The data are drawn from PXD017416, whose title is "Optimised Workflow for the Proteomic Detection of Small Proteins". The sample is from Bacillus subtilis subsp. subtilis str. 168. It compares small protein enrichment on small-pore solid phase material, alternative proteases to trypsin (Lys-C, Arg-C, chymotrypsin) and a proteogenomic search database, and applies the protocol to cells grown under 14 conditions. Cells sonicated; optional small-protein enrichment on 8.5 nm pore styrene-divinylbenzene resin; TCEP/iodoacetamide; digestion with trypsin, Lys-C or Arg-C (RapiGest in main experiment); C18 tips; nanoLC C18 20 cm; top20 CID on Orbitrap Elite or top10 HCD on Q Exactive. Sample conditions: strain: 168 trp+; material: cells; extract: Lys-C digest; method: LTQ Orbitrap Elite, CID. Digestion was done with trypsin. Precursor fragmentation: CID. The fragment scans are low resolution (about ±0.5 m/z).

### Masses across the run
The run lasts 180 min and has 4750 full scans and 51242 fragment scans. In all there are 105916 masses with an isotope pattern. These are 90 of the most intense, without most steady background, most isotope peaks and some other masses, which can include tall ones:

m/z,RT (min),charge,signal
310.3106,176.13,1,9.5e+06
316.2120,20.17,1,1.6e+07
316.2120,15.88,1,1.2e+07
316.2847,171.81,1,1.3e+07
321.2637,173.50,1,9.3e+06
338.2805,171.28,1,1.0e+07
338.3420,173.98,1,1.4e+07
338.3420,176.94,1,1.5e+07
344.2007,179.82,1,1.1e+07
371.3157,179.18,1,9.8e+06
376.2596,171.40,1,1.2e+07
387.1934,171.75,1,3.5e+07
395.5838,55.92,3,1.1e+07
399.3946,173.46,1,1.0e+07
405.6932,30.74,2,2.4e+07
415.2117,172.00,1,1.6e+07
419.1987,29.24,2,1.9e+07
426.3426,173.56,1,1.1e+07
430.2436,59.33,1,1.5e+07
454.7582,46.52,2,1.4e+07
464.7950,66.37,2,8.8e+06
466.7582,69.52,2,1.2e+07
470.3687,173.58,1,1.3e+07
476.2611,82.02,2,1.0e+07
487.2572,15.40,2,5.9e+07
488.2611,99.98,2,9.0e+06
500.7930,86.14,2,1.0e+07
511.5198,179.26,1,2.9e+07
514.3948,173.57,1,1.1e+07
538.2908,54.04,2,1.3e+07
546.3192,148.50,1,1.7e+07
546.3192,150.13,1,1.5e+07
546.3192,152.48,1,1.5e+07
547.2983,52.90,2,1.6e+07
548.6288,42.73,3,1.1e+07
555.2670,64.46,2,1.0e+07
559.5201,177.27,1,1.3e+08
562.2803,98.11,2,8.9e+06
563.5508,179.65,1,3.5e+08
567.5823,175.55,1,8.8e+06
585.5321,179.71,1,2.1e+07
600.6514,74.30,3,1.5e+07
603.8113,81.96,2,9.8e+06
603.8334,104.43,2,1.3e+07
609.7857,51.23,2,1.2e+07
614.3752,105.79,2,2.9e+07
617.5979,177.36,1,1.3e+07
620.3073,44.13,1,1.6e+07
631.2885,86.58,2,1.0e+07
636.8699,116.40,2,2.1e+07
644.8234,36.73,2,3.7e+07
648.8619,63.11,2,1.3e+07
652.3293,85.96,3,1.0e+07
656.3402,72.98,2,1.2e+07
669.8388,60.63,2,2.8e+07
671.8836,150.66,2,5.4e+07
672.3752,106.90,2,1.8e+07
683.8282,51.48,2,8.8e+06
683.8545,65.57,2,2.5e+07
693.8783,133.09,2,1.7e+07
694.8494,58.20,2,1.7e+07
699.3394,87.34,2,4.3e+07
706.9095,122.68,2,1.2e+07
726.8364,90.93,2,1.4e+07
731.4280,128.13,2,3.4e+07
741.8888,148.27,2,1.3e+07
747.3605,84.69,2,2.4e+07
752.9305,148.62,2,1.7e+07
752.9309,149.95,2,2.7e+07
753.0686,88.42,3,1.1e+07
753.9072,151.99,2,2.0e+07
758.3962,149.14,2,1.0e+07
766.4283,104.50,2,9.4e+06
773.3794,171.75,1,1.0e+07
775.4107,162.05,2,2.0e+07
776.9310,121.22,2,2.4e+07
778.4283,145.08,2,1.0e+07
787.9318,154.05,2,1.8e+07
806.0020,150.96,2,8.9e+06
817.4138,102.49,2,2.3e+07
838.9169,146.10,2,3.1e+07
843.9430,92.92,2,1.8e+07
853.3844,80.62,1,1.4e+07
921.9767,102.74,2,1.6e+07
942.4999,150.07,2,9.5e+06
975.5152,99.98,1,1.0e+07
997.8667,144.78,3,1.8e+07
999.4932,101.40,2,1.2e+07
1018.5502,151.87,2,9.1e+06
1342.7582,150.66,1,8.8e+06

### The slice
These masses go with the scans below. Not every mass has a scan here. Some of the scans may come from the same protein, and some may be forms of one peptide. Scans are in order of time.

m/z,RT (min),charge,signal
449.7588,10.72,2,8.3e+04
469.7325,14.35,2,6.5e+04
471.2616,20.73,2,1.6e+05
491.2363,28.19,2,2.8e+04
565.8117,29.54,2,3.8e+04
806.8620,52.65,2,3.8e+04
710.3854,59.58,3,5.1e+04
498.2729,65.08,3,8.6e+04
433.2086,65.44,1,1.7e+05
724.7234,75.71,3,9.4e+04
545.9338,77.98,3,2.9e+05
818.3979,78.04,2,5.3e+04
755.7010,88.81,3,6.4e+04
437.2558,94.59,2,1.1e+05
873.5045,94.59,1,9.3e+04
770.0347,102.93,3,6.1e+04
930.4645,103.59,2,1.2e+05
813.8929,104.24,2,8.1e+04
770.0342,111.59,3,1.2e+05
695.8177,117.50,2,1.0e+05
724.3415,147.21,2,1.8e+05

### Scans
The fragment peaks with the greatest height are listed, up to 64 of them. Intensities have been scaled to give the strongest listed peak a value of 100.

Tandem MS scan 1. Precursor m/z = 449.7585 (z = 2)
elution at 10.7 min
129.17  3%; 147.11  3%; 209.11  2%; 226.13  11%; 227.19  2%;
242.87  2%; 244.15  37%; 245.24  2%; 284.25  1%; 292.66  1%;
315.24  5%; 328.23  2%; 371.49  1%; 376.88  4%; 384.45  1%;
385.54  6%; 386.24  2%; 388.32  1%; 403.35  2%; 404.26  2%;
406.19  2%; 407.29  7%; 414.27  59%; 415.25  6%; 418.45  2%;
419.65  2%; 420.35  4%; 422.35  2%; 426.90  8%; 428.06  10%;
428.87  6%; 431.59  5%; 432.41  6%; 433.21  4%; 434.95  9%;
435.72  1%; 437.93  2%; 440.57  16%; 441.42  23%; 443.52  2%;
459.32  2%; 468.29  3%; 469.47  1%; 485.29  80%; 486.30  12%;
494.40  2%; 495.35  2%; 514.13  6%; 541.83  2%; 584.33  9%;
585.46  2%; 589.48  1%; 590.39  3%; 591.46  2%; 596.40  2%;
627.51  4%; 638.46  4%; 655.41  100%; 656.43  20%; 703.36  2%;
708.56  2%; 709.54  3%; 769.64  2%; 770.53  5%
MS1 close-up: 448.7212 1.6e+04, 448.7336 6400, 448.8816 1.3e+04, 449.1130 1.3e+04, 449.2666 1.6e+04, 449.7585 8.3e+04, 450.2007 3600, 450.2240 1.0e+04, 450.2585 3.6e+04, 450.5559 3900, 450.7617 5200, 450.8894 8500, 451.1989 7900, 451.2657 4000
Best match: RVNDVAPK
Probability: 0.98
Assignments: 147.11 y1, 226.13 y2-H2O, 244.15 y2, 315.24 y3, 414.27 y4, 415.25 y4 isotope, 440.57 parent-H2O 2+, 468.29 b4-NH3, 485.29 b4, 486.30 b4 isotope, 584.33 b5, 585.46 b5 isotope, 655.41 b6, 656.43 b6 isotope

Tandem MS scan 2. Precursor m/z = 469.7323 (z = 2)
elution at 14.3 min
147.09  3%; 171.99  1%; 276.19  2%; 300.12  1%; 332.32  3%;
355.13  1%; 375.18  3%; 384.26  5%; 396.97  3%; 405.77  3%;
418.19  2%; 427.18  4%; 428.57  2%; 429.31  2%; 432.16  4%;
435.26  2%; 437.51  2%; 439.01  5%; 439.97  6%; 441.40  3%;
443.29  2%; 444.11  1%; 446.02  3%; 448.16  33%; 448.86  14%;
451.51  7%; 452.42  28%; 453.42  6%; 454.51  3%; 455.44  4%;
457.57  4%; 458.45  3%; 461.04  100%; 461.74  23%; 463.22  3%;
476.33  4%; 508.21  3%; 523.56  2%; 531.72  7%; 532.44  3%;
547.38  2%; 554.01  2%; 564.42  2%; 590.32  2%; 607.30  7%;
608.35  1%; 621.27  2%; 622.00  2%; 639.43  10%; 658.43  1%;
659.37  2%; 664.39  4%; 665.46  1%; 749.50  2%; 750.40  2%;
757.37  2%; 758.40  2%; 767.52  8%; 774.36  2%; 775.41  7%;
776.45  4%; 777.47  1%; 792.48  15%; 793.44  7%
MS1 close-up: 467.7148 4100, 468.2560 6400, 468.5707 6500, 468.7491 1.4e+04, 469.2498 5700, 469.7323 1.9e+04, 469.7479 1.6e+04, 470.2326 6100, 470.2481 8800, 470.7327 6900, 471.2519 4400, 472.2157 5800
Best match: GNQYTVEK
Probability: 0.99
Assignments: 147.09 y1, 375.18 y3, 461.04 parent-H2O 2+, 463.22 b4, 476.33 y4, 639.43 y5, 767.52 y6, 775.41 b7-NH3, 776.45 b7-NH3 isotope, 792.48 b7, 793.44 b7 isotope

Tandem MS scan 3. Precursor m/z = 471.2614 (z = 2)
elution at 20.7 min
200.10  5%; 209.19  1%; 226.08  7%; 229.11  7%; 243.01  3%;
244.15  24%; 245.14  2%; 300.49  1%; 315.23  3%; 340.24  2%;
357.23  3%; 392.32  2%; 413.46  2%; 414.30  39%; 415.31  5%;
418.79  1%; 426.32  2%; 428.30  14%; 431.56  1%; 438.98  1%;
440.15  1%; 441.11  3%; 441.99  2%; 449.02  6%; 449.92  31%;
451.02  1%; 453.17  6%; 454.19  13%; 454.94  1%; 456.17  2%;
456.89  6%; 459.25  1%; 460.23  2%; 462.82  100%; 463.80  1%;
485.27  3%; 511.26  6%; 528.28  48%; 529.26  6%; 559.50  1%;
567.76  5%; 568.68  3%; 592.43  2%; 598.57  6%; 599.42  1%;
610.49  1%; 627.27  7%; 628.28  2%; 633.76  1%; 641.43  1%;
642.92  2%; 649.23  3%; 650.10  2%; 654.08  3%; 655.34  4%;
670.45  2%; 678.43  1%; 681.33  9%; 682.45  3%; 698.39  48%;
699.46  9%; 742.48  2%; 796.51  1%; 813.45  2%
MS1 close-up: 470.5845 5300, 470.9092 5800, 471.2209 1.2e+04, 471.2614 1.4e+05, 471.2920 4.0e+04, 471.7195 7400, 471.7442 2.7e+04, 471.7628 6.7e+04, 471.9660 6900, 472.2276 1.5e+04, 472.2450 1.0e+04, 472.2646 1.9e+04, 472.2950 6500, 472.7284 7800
Against scan 1, the neutral mass is about 43.01 Da heavier. Recurring here: that scan's y2, y3 and y4. Shifted by that mass: scan 1's b4 to 528.28, b5 to 627.27, b6 to 698.39.
Best match: (+43.01)-RVNDVAPK
Probability: 0.85
Assignments: 200.10 b1, 226.08 y2-H2O, 244.15 y2, 315.23 y3, 414.30 y4, 415.31 y4 isotope, 528.28 b4, 627.27 b5, 628.28 b5 isotope, 681.33 b6-NH3, 682.45 b6-NH3 isotope, 698.39 b6, 699.46 b6 isotope

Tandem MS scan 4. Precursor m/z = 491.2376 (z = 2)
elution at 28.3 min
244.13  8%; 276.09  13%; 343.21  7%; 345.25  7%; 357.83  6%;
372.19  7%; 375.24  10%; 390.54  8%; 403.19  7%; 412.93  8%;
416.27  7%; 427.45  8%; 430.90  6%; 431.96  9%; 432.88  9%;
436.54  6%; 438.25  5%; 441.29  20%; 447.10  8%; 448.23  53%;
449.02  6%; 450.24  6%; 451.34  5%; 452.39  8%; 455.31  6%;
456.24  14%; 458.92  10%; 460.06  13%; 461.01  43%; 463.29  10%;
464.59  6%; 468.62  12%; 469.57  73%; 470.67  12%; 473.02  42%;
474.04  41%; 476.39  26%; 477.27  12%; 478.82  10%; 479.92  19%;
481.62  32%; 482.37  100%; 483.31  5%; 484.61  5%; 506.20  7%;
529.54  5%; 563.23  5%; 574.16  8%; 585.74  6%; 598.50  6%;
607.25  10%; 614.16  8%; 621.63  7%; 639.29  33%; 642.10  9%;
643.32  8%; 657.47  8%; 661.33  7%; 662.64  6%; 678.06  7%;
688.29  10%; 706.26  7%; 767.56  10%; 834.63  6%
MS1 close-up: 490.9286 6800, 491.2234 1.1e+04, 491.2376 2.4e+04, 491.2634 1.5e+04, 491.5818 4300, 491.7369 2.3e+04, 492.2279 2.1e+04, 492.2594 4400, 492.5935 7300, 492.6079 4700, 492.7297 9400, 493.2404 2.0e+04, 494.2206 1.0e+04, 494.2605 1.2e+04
Compared with scan 2, this peptide measures about 43.01 Da heavier. The peaks in common include scan 2's y3, y4, y5 and y6. Moved by the same mass: scan 2's b4 to 506.20.
Best match: (+43.01)-GNQYTVEK
Probability: 0.85
Assignments: 276.09 y2, 343.21 b3, 375.24 y3, 441.29 y7 2+, 476.39 y4, 482.37 parent-H2O 2+, 506.20 b4, 607.25 b5, 639.29 y5, 688.29 b6-H2O, 706.26 b6, 767.56 y6

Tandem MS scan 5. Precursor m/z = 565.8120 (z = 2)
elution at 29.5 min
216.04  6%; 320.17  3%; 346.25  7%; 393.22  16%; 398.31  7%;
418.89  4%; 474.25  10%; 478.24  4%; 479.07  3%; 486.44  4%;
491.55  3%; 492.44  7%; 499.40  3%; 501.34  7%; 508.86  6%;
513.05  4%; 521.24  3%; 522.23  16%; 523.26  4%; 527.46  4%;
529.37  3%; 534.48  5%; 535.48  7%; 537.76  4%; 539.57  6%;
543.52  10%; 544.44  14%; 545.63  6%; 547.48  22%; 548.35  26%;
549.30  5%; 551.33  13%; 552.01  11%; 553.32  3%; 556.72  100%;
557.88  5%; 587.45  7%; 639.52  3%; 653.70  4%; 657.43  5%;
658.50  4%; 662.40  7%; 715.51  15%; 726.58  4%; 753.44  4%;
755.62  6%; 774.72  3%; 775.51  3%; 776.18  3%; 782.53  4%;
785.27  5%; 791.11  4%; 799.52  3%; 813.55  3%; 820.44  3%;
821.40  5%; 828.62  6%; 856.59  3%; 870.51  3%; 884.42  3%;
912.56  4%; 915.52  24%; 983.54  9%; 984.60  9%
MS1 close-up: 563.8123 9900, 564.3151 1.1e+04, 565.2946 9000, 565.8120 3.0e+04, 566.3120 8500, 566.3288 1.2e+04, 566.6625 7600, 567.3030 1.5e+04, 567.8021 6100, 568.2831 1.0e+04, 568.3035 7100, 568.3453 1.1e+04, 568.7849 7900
Best match: NTSLQLQAQK
Probability: 0.99
Assignments: 216.04 b2, 346.25 y3, 398.31 b4-H2O, 474.25 y4, 544.44 b5, 545.63 b5 isotope, 556.72 parent-H2O 2+, 587.45 y5, 639.52 b6-H2O, 657.43 b6, 715.51 y6, 856.59 b8, 915.52 y8

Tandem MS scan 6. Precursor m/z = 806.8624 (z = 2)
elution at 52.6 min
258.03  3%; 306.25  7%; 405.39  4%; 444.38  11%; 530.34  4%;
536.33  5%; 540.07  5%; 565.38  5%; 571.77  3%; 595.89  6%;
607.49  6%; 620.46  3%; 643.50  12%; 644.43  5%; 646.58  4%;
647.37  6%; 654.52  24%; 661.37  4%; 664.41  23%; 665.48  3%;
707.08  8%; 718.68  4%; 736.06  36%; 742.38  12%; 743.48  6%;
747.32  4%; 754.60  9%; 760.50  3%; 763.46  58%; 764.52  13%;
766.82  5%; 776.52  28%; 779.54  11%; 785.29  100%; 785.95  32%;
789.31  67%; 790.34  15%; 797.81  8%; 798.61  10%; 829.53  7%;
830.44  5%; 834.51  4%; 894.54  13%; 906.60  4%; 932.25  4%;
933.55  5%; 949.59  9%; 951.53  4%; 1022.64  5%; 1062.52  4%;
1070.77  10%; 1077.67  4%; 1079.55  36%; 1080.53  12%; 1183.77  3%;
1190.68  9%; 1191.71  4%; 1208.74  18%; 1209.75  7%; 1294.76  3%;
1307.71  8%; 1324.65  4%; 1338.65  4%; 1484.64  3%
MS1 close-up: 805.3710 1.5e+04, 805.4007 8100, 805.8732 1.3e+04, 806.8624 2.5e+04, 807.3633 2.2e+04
Best match: (+43.01)-VYVEGKDDQMEEK
Probability: 0.80
Assignments: 306.25 b2, 536.33 y4, 646.58 y5-H2O, 647.37 y5-NH3, 654.52 y11 2+, 664.41 y5, 665.48 y5 isotope, 736.06 y12 2+, 779.54 y6, 834.51 b7, 894.54 y7, 949.59 b8, 1022.64 y8, 1062.52 y9-NH3, 1077.67 b9, 1079.55 y9, 1080.53 y9 isotope, 1190.68 b10-H2O or y10-H2O, 1208.74 y10 or b10, 1307.71 y11

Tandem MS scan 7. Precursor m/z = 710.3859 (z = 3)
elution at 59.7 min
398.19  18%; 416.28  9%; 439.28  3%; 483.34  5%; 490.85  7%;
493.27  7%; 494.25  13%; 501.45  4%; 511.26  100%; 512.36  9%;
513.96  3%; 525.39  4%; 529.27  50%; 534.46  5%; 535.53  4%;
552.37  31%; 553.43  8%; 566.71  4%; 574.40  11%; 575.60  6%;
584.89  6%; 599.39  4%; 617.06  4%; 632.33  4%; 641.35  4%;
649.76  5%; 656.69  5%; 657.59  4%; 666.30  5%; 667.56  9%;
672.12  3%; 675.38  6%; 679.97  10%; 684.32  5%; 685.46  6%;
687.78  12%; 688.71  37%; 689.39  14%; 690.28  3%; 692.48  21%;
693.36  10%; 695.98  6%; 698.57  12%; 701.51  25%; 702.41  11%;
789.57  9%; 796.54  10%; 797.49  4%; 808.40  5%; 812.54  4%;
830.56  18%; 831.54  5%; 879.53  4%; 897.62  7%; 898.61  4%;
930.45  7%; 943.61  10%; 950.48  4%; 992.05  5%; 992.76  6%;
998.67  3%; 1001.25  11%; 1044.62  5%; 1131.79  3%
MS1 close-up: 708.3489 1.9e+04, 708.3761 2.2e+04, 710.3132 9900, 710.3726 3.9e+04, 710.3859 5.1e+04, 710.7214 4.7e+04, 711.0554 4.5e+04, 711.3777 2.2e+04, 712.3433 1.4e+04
Best match: RNPALPFTTSTLQQEAARK
Probability: 0.99
Assignments: 439.28 b4, 552.37 b5, 553.43 b5 isotope, 574.40 y5, 617.06 y11 2+, 667.56 y12 2+, 685.46 y6-NH3, 702.41 y6, 789.57 y14 2+, 796.54 b7, 797.49 b7 isotope, 812.54 y7-H2O, 830.56 y7, 831.54 y7 isotope, 879.53 b8-H2O, 897.62 b8, 898.61 b8 isotope, 943.61 y8, 992.05 b18 2+, 998.67 b9, 1044.62 y9, 1131.79 y10

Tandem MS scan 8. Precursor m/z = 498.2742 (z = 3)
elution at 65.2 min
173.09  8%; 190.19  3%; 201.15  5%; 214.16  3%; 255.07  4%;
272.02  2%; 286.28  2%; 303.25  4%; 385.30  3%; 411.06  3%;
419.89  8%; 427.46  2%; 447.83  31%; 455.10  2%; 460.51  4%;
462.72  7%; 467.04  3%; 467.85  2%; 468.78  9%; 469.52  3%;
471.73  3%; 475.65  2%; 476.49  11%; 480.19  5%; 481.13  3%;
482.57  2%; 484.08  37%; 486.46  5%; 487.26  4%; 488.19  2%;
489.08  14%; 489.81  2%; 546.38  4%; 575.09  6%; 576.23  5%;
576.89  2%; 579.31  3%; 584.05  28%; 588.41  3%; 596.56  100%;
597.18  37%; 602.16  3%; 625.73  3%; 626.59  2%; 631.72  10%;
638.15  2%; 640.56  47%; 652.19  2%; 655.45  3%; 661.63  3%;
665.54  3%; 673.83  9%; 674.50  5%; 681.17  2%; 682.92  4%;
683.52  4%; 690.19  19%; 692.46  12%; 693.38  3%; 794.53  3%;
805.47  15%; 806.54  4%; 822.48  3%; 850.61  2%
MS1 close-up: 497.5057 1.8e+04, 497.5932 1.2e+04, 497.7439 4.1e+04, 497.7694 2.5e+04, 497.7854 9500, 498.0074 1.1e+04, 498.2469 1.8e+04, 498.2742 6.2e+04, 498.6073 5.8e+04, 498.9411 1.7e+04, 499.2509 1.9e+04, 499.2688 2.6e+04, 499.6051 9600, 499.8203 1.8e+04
Best match: (+43.01)-AVLGRDQMRLYK
Probability: 0.85
Assignments: 214.16 b2, 579.31 y4, 584.05 y9 2+, 631.72 y10-H2O 2+ or y10-NH3 2+, 640.56 y10 2+, 655.45 b6, 673.83 b11 2+, 690.19 y11 2+, 692.46 y5-H2O

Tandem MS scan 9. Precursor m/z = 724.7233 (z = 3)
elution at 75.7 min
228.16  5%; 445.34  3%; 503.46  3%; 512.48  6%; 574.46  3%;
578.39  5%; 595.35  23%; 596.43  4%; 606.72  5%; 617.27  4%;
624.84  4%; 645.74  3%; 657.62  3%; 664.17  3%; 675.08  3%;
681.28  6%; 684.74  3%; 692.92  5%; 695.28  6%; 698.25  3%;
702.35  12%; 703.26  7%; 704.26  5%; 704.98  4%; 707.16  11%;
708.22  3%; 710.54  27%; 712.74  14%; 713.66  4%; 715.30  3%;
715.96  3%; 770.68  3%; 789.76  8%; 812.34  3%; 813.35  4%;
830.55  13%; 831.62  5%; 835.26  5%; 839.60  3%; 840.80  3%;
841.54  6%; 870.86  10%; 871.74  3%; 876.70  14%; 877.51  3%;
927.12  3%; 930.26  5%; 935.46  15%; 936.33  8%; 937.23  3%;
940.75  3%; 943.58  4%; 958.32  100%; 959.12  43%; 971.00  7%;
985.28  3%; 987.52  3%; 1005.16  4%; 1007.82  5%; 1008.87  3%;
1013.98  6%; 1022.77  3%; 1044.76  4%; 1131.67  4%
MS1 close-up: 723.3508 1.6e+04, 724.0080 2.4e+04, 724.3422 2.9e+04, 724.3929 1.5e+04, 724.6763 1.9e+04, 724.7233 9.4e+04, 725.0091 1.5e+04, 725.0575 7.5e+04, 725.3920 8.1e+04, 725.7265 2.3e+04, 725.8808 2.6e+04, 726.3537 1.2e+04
Against scan 7, this peptide measures about 43.01 Da heavier. Recurring here: scan 7's y5, y6, y7, y8 and y10. Shifted by that mass: scan 7's b5 to 595.35, b7 to 839.60.
Best match: (+43.01)-RNPALPFTTSTLQQEAARK
Probability: 0.80
Assignments: 445.34 y4, 574.46 y5, 595.35 b5, 596.43 b5 isotope, 702.35 y6, 703.26 y6 isotope, 830.55 y7, 831.62 y7 isotope, 839.60 b7, 930.26 y17 2+, 935.46 b17 2+, 943.58 y8, 1131.67 y10

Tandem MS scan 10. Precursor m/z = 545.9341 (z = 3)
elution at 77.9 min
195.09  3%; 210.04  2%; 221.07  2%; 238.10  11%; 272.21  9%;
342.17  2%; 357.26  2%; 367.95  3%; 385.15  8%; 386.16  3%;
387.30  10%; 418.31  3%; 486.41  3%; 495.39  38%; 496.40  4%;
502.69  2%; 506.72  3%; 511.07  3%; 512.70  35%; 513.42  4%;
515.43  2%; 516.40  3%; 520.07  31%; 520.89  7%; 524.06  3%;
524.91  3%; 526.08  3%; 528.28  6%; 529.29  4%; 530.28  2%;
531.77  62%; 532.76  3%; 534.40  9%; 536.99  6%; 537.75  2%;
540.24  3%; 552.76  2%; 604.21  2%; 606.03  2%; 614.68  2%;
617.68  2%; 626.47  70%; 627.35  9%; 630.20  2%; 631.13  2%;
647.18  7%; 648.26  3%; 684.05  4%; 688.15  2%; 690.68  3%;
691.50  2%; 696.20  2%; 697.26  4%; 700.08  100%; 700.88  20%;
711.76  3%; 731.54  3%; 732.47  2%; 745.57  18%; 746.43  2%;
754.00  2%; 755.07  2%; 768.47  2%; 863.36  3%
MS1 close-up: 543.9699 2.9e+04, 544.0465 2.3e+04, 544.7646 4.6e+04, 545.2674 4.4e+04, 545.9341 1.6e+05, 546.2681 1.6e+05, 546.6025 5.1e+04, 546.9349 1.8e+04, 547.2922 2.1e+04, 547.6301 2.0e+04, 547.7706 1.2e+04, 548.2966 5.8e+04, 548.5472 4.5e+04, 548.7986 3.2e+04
Best match: (+43.01)-GHFFDSETEVRIR
Probability: 0.85
Assignments: 238.10 b2, 272.21 y4 2+, 385.15 b3, 386.16 b3 isotope, 387.30 y6 2+, 495.39 y8 2+, 512.70 y12 3+, 552.76 y9 2+, 626.47 y10 2+, 647.18 b5, 648.26 b5 isotope, 700.08 y11 2+, 768.47 y12 2+, 863.36 b7

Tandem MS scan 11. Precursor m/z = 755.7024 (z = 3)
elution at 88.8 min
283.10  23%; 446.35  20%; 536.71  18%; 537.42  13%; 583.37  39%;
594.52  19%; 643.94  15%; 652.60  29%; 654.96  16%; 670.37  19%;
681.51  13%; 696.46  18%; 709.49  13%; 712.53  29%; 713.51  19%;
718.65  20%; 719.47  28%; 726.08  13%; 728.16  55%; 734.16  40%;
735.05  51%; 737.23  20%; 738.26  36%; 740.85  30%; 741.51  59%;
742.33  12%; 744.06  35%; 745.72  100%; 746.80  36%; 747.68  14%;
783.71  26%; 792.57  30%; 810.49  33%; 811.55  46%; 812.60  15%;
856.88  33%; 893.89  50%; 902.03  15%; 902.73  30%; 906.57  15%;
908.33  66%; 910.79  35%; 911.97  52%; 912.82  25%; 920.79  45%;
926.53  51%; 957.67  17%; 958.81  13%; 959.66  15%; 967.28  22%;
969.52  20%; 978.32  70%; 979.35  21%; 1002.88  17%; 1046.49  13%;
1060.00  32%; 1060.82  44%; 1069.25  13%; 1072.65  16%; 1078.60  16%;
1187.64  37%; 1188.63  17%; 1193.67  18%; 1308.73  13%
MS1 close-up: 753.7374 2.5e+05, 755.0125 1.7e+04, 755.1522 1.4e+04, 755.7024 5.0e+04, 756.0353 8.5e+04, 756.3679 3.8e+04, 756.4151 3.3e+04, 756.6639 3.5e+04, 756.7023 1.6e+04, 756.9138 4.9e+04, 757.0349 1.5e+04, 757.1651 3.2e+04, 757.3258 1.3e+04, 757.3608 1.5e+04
Best match: FYDQKEPAVDDFNLHIADK
Probability: 0.99
Assignments: 283.10 a2, 446.35 y4, 536.71 y9 2+, 583.37 y5, 594.52 y10 2+, 643.94 y11 2+, 652.60 y17 3+, 654.96 b11 2+, 670.37 y12-H2O 2+, 696.46 y6, 728.16 y13 2+, 792.57 y14 2+, 810.49 y7, 811.55 b6, 812.60 b6 isotope, 856.88 y15 2+, 908.33 b7, 910.79 b15 2+, 920.79 y16 2+, 957.67 y8, 967.28 b16 2+, 978.32 y17 2+, 1002.88 b17 2+, 1060.00 b18 2+ or y18 2+, 1072.65 y9, 1078.60 b9, 1187.64 y10, 1188.63 y10 isotope, 1193.67 b10, 1308.73 b11

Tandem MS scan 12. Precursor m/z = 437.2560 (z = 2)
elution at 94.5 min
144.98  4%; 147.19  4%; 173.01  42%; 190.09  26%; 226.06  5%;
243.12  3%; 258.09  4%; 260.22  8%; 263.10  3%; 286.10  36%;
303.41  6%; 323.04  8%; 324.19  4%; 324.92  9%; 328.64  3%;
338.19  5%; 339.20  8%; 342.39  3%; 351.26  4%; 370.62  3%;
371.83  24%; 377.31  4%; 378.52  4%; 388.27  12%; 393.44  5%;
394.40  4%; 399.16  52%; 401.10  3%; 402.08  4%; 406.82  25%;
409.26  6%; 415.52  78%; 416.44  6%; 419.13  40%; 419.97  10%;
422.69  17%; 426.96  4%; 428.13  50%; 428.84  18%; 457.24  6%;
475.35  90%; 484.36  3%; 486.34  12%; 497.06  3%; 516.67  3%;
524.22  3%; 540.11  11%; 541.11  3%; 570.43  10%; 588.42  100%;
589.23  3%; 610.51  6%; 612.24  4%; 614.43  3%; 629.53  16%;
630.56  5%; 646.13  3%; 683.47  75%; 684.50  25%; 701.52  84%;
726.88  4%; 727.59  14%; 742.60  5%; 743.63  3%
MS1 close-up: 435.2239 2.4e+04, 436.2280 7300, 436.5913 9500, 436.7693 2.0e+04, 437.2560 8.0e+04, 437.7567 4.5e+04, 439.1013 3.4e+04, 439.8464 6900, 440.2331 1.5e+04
Best match: (+43.01)-EILSQLK
Probability: 0.90
Assignments: 147.19 y1, 173.01 b1, 260.22 y2, 286.10 b2, 388.27 y3, 399.16 b3, 428.13 parent-H2O 2+, 457.24 y4-H2O, 475.35 y4, 486.34 b4, 570.43 y5-H2O, 588.42 y5, 589.23 y5 isotope, 614.43 b5, 701.52 y6, 727.59 b6

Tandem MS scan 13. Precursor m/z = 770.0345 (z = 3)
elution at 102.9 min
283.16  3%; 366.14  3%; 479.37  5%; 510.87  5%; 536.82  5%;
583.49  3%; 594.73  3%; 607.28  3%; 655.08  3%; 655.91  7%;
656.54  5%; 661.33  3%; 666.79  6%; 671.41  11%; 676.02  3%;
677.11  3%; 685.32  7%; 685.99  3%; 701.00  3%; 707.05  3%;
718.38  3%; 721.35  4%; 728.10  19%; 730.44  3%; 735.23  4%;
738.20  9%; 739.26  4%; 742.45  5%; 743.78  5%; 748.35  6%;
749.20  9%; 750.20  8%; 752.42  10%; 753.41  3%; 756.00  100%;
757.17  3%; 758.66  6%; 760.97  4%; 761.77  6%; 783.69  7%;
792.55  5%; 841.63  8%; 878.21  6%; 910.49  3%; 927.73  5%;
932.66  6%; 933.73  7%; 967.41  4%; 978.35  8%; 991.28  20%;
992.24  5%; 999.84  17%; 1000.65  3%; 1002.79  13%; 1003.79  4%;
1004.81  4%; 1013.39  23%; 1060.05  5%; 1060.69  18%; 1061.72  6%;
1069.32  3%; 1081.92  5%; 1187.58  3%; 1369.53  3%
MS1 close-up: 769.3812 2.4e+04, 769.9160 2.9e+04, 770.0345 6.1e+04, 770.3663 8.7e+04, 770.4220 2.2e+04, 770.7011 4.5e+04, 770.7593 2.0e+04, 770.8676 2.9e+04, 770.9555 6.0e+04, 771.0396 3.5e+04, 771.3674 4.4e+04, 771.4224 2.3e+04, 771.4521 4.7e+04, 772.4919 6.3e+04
Best match: not identified

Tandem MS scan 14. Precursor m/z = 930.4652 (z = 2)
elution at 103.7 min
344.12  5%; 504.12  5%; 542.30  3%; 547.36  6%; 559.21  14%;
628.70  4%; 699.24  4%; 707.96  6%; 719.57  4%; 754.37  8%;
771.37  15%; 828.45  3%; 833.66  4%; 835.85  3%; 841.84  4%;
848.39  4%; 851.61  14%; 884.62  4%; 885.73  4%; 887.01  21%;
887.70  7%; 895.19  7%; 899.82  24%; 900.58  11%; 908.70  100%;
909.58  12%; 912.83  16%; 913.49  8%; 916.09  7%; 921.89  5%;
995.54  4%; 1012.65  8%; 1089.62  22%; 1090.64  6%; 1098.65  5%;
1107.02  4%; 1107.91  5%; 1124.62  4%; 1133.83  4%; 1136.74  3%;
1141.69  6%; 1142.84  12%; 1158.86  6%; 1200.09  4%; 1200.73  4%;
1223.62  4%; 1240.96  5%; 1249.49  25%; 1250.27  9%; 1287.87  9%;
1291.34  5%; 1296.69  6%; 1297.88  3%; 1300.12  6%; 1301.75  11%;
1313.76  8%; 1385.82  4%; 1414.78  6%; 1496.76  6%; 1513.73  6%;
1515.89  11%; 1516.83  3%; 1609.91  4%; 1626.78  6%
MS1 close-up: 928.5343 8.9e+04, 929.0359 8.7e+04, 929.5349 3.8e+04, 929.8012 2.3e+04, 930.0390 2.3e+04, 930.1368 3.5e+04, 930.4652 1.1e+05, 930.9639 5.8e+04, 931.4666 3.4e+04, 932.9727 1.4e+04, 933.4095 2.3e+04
Best match: (+43.01)-DRMLPDLQEGDTVLSK
Probability: 0.85
Assignments: 542.30 b4-NH3, 547.36 y5, 559.21 b4, 719.57 y7, 754.37 b6-NH3, 771.37 b6, 848.39 y8, 851.61 y15 2+, 884.62 b7, 995.54 b8-NH3, 1012.65 b8, 1089.62 y10, 1090.64 y10 isotope, 1124.62 b9-NH3, 1141.69 b9, 1296.69 b11-NH3, 1297.88 b11-NH3 isotope, 1301.75 y12, 1313.76 b11, 1496.76 b13-NH3, 1513.73 b13, 1609.91 b14-NH3, 1626.78 b14

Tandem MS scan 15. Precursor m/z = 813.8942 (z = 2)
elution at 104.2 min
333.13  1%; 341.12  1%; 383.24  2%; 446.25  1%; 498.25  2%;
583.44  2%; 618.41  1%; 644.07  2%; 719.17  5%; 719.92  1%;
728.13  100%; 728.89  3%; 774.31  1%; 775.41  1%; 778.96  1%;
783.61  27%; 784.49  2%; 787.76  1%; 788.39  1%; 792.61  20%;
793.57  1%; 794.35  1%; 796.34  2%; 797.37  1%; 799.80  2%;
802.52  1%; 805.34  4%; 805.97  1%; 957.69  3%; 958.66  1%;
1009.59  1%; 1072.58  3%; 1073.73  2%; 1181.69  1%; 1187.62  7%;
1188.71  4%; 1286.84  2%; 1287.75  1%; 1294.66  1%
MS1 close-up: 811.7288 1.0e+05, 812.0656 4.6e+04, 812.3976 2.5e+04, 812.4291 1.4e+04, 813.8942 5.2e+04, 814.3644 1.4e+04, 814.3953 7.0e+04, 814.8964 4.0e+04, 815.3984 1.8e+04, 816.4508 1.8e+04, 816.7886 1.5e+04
Relative to scan 11, this peptide measures about 638.31 Da lighter. The peaks in common include scan 11's y5, y8, y9, y10, y11 2+ and y13 2+.
Best match: (+43.01)-EPAVDDFNLHIADK
Probability: 0.85
Assignments: 583.44 y5, 644.07 y11 2+, 719.17 y13-H2O 2+, 728.13 y13 2+, 792.61 y7-H2O, 793.57 y7-H2O isotope, 957.69 y8, 958.66 y8 isotope, 1072.58 y9, 1073.73 y9 isotope, 1187.62 y10, 1188.71 y10 isotope

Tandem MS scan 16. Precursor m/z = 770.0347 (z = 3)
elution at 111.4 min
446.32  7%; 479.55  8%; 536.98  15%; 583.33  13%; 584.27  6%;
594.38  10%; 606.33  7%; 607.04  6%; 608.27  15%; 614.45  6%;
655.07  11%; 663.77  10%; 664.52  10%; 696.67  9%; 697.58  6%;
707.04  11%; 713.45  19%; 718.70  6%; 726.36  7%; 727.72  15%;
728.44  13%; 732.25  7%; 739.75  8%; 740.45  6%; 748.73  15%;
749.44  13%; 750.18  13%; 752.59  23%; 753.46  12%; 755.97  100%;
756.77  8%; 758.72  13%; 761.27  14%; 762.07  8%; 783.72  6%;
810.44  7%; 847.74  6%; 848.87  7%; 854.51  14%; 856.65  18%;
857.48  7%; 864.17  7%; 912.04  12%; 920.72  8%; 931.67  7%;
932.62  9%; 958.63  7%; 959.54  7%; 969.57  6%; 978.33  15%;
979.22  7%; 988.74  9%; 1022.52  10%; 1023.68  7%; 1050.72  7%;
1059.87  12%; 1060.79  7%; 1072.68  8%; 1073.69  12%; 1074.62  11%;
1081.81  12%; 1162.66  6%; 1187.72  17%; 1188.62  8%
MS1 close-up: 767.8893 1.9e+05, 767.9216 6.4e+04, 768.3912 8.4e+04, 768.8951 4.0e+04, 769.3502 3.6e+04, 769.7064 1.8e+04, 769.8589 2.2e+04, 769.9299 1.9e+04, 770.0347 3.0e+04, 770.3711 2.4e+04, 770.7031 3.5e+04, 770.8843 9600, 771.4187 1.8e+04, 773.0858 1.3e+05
Compared with scan 11, this peptide measures about 43.00 Da heavier. Recurring here: that scan's y7, y9, y9 2+, y10, y10 2+, y15 2+, y16 2+ and y17 2+. Shifted by that mass, divided by the ion's charge: scan 11's b6 to 854.51, b16 2+ to 988.74.
Best match: (+43.01)-FYDQKEPAVDDFNLHIADK
Probability: 0.85
Assignments: 446.32 y4, 479.55 y8 2+, 536.98 y9 2+, 583.33 y5, 584.27 y5 isotope, 594.38 y10 2+, 696.67 y6, 707.04 y18 3+, 750.18 b12 2+, 810.44 y7, 854.51 b6, 856.65 y15 2+, 920.72 y16 2+, 978.33 y17 2+, 988.74 b16 2+, 1022.52 b8, 1023.68 b8 isotope, 1059.87 y18 2+, 1072.68 y9, 1081.81 b18 2+, 1187.72 y10, 1188.62 y10 isotope

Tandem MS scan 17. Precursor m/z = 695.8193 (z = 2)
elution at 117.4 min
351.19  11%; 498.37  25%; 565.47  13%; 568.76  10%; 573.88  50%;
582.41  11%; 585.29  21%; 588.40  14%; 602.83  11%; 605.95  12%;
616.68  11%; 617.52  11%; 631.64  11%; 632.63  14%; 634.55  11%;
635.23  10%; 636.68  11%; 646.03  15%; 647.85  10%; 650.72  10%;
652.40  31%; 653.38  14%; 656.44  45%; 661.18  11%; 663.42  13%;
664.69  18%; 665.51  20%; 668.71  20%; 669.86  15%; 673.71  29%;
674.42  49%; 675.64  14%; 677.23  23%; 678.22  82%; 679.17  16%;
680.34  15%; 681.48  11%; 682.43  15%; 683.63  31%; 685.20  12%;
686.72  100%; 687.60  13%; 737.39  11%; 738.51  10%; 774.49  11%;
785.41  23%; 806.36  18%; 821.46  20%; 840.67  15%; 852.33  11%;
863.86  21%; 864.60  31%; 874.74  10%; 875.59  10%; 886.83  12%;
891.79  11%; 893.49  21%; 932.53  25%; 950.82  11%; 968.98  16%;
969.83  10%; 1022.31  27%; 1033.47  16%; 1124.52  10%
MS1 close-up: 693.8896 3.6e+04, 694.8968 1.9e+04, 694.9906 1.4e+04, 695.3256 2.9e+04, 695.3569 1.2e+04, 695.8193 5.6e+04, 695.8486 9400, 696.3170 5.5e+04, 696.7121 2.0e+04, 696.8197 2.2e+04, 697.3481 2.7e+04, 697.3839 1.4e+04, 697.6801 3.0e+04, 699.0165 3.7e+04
Best match: (+43.01)-GQETFEASFFGK
Probability: 0.85
Assignments: 351.19 y3, 498.37 y4, 585.29 y5, 588.40 b5-H2O, 646.03 y11 2+, 656.44 y6, 686.72 parent-H2O 2+, 785.41 y7, 806.36 b7, 893.49 b8, 932.53 y8, 1033.47 y9

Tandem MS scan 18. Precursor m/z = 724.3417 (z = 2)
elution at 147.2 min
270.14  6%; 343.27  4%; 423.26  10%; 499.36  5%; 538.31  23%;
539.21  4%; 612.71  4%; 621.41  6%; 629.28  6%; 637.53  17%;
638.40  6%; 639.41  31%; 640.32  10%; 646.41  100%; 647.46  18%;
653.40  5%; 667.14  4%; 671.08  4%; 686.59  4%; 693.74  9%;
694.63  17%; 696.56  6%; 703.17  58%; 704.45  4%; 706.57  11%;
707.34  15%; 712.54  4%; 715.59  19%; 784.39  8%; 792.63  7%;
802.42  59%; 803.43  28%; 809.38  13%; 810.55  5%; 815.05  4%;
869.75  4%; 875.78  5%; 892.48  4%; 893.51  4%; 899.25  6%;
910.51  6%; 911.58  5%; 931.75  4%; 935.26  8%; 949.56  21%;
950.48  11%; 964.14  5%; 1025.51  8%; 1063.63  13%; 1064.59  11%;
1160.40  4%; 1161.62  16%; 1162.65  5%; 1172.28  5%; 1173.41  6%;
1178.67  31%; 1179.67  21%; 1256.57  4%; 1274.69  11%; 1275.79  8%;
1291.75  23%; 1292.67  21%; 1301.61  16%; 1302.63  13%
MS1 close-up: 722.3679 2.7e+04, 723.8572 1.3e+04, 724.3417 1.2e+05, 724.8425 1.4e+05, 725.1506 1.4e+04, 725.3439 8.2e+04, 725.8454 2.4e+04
Best match: (+43.01)-IIDNFYTDFEK
Probability: 0.90
Assignments: 270.14 b2, 423.26 y3, 499.36 b4, 538.31 y4, 539.21 y4 isotope, 621.41 y5-H2O, 637.53 y10-H2O 2+, 639.41 y5, 640.32 y5 isotope, 646.41 b5, 647.46 b5 isotope, 715.59 parent-H2O 2+, 784.39 y6-H2O, 802.42 y6, 803.43 y6 isotope, 809.38 b6, 810.55 b6 isotope, 892.48 b7-H2O, 893.51 b7-NH3, 910.51 b7, 949.56 y7, 950.48 y7 isotope, 1025.51 b8, 1063.63 y8, 1064.59 y8 isotope, 1161.62 y9-NH3, 1162.65 y9-NH3 isotope, 1178.67 y9, 1179.67 y9 isotope, 1274.69 y10-NH3, 1275.79 y10-NH3 isotope, 1291.75 y10, 1292.67 y10 isotope, 1301.61 b10, 1302.63 b10 isotope

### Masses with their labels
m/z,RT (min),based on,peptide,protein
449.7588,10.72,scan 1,RVNDVAPK,msmX
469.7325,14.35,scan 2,GNQYTVEK,topA
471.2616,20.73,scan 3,(+43.01)-RVNDVAPK,msmX
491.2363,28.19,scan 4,(+43.01)-GNQYTVEK,topA
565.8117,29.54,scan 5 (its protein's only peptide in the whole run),NTSLQLQAQK,rsbRC (rests on one peptide)
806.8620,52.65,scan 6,(+43.01)-VYVEGKDDQMEEK (uncertain),"topA, if the peptide is right"
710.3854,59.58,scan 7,RNPALPFTTSTLQQEAARK,topA
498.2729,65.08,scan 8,(+43.01)-AVLGRDQMRLYK,topA
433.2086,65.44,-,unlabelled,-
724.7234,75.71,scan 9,(+43.01)-RNPALPFTTSTLQQEAARK (uncertain),"topA, if the peptide is right"
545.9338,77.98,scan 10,(+43.01)-GHFFDSETEVRIR,msmX
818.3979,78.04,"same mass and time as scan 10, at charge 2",(+43.01)-GHFFDSETEVRIR,msmX
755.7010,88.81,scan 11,FYDQKEPAVDDFNLHIADK,msmX
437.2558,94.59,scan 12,(+43.01)-EILSQLK,topA
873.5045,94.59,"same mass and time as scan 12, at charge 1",(+43.01)-EILSQLK,topA
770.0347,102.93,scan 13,unlabelled,-
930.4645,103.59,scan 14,(+43.01)-DRMLPDLQEGDTVLSK,topA
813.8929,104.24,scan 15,(+43.01)-EPAVDDFNLHIADK,msmX
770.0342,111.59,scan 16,(+43.01)-FYDQKEPAVDDFNLHIADK,msmX
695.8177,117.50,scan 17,(+43.01)-GQETFEASFFGK,topA
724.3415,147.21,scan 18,(+43.01)-IIDNFYTDFEK,topA

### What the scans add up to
- Scans 1, 3, 10, 11, 15 and 16: 4 peptides of Oligosaccharides import ATP-binding protein MsmX (msmX, P94360). These scans cover residues 12-30, 67-74 and 353-365 of its 365 residues.
- Scans 2, 4, 7, 8, 12, 14, 17 and 18: 7 peptides of DNA topoisomerase 1 (topA, P39814). These scans cover residues 200-211, 226-240, 248-266, 361-372, 430-445 and 546-556 of its 691 residues. Scans 6 and 9 may belong here too.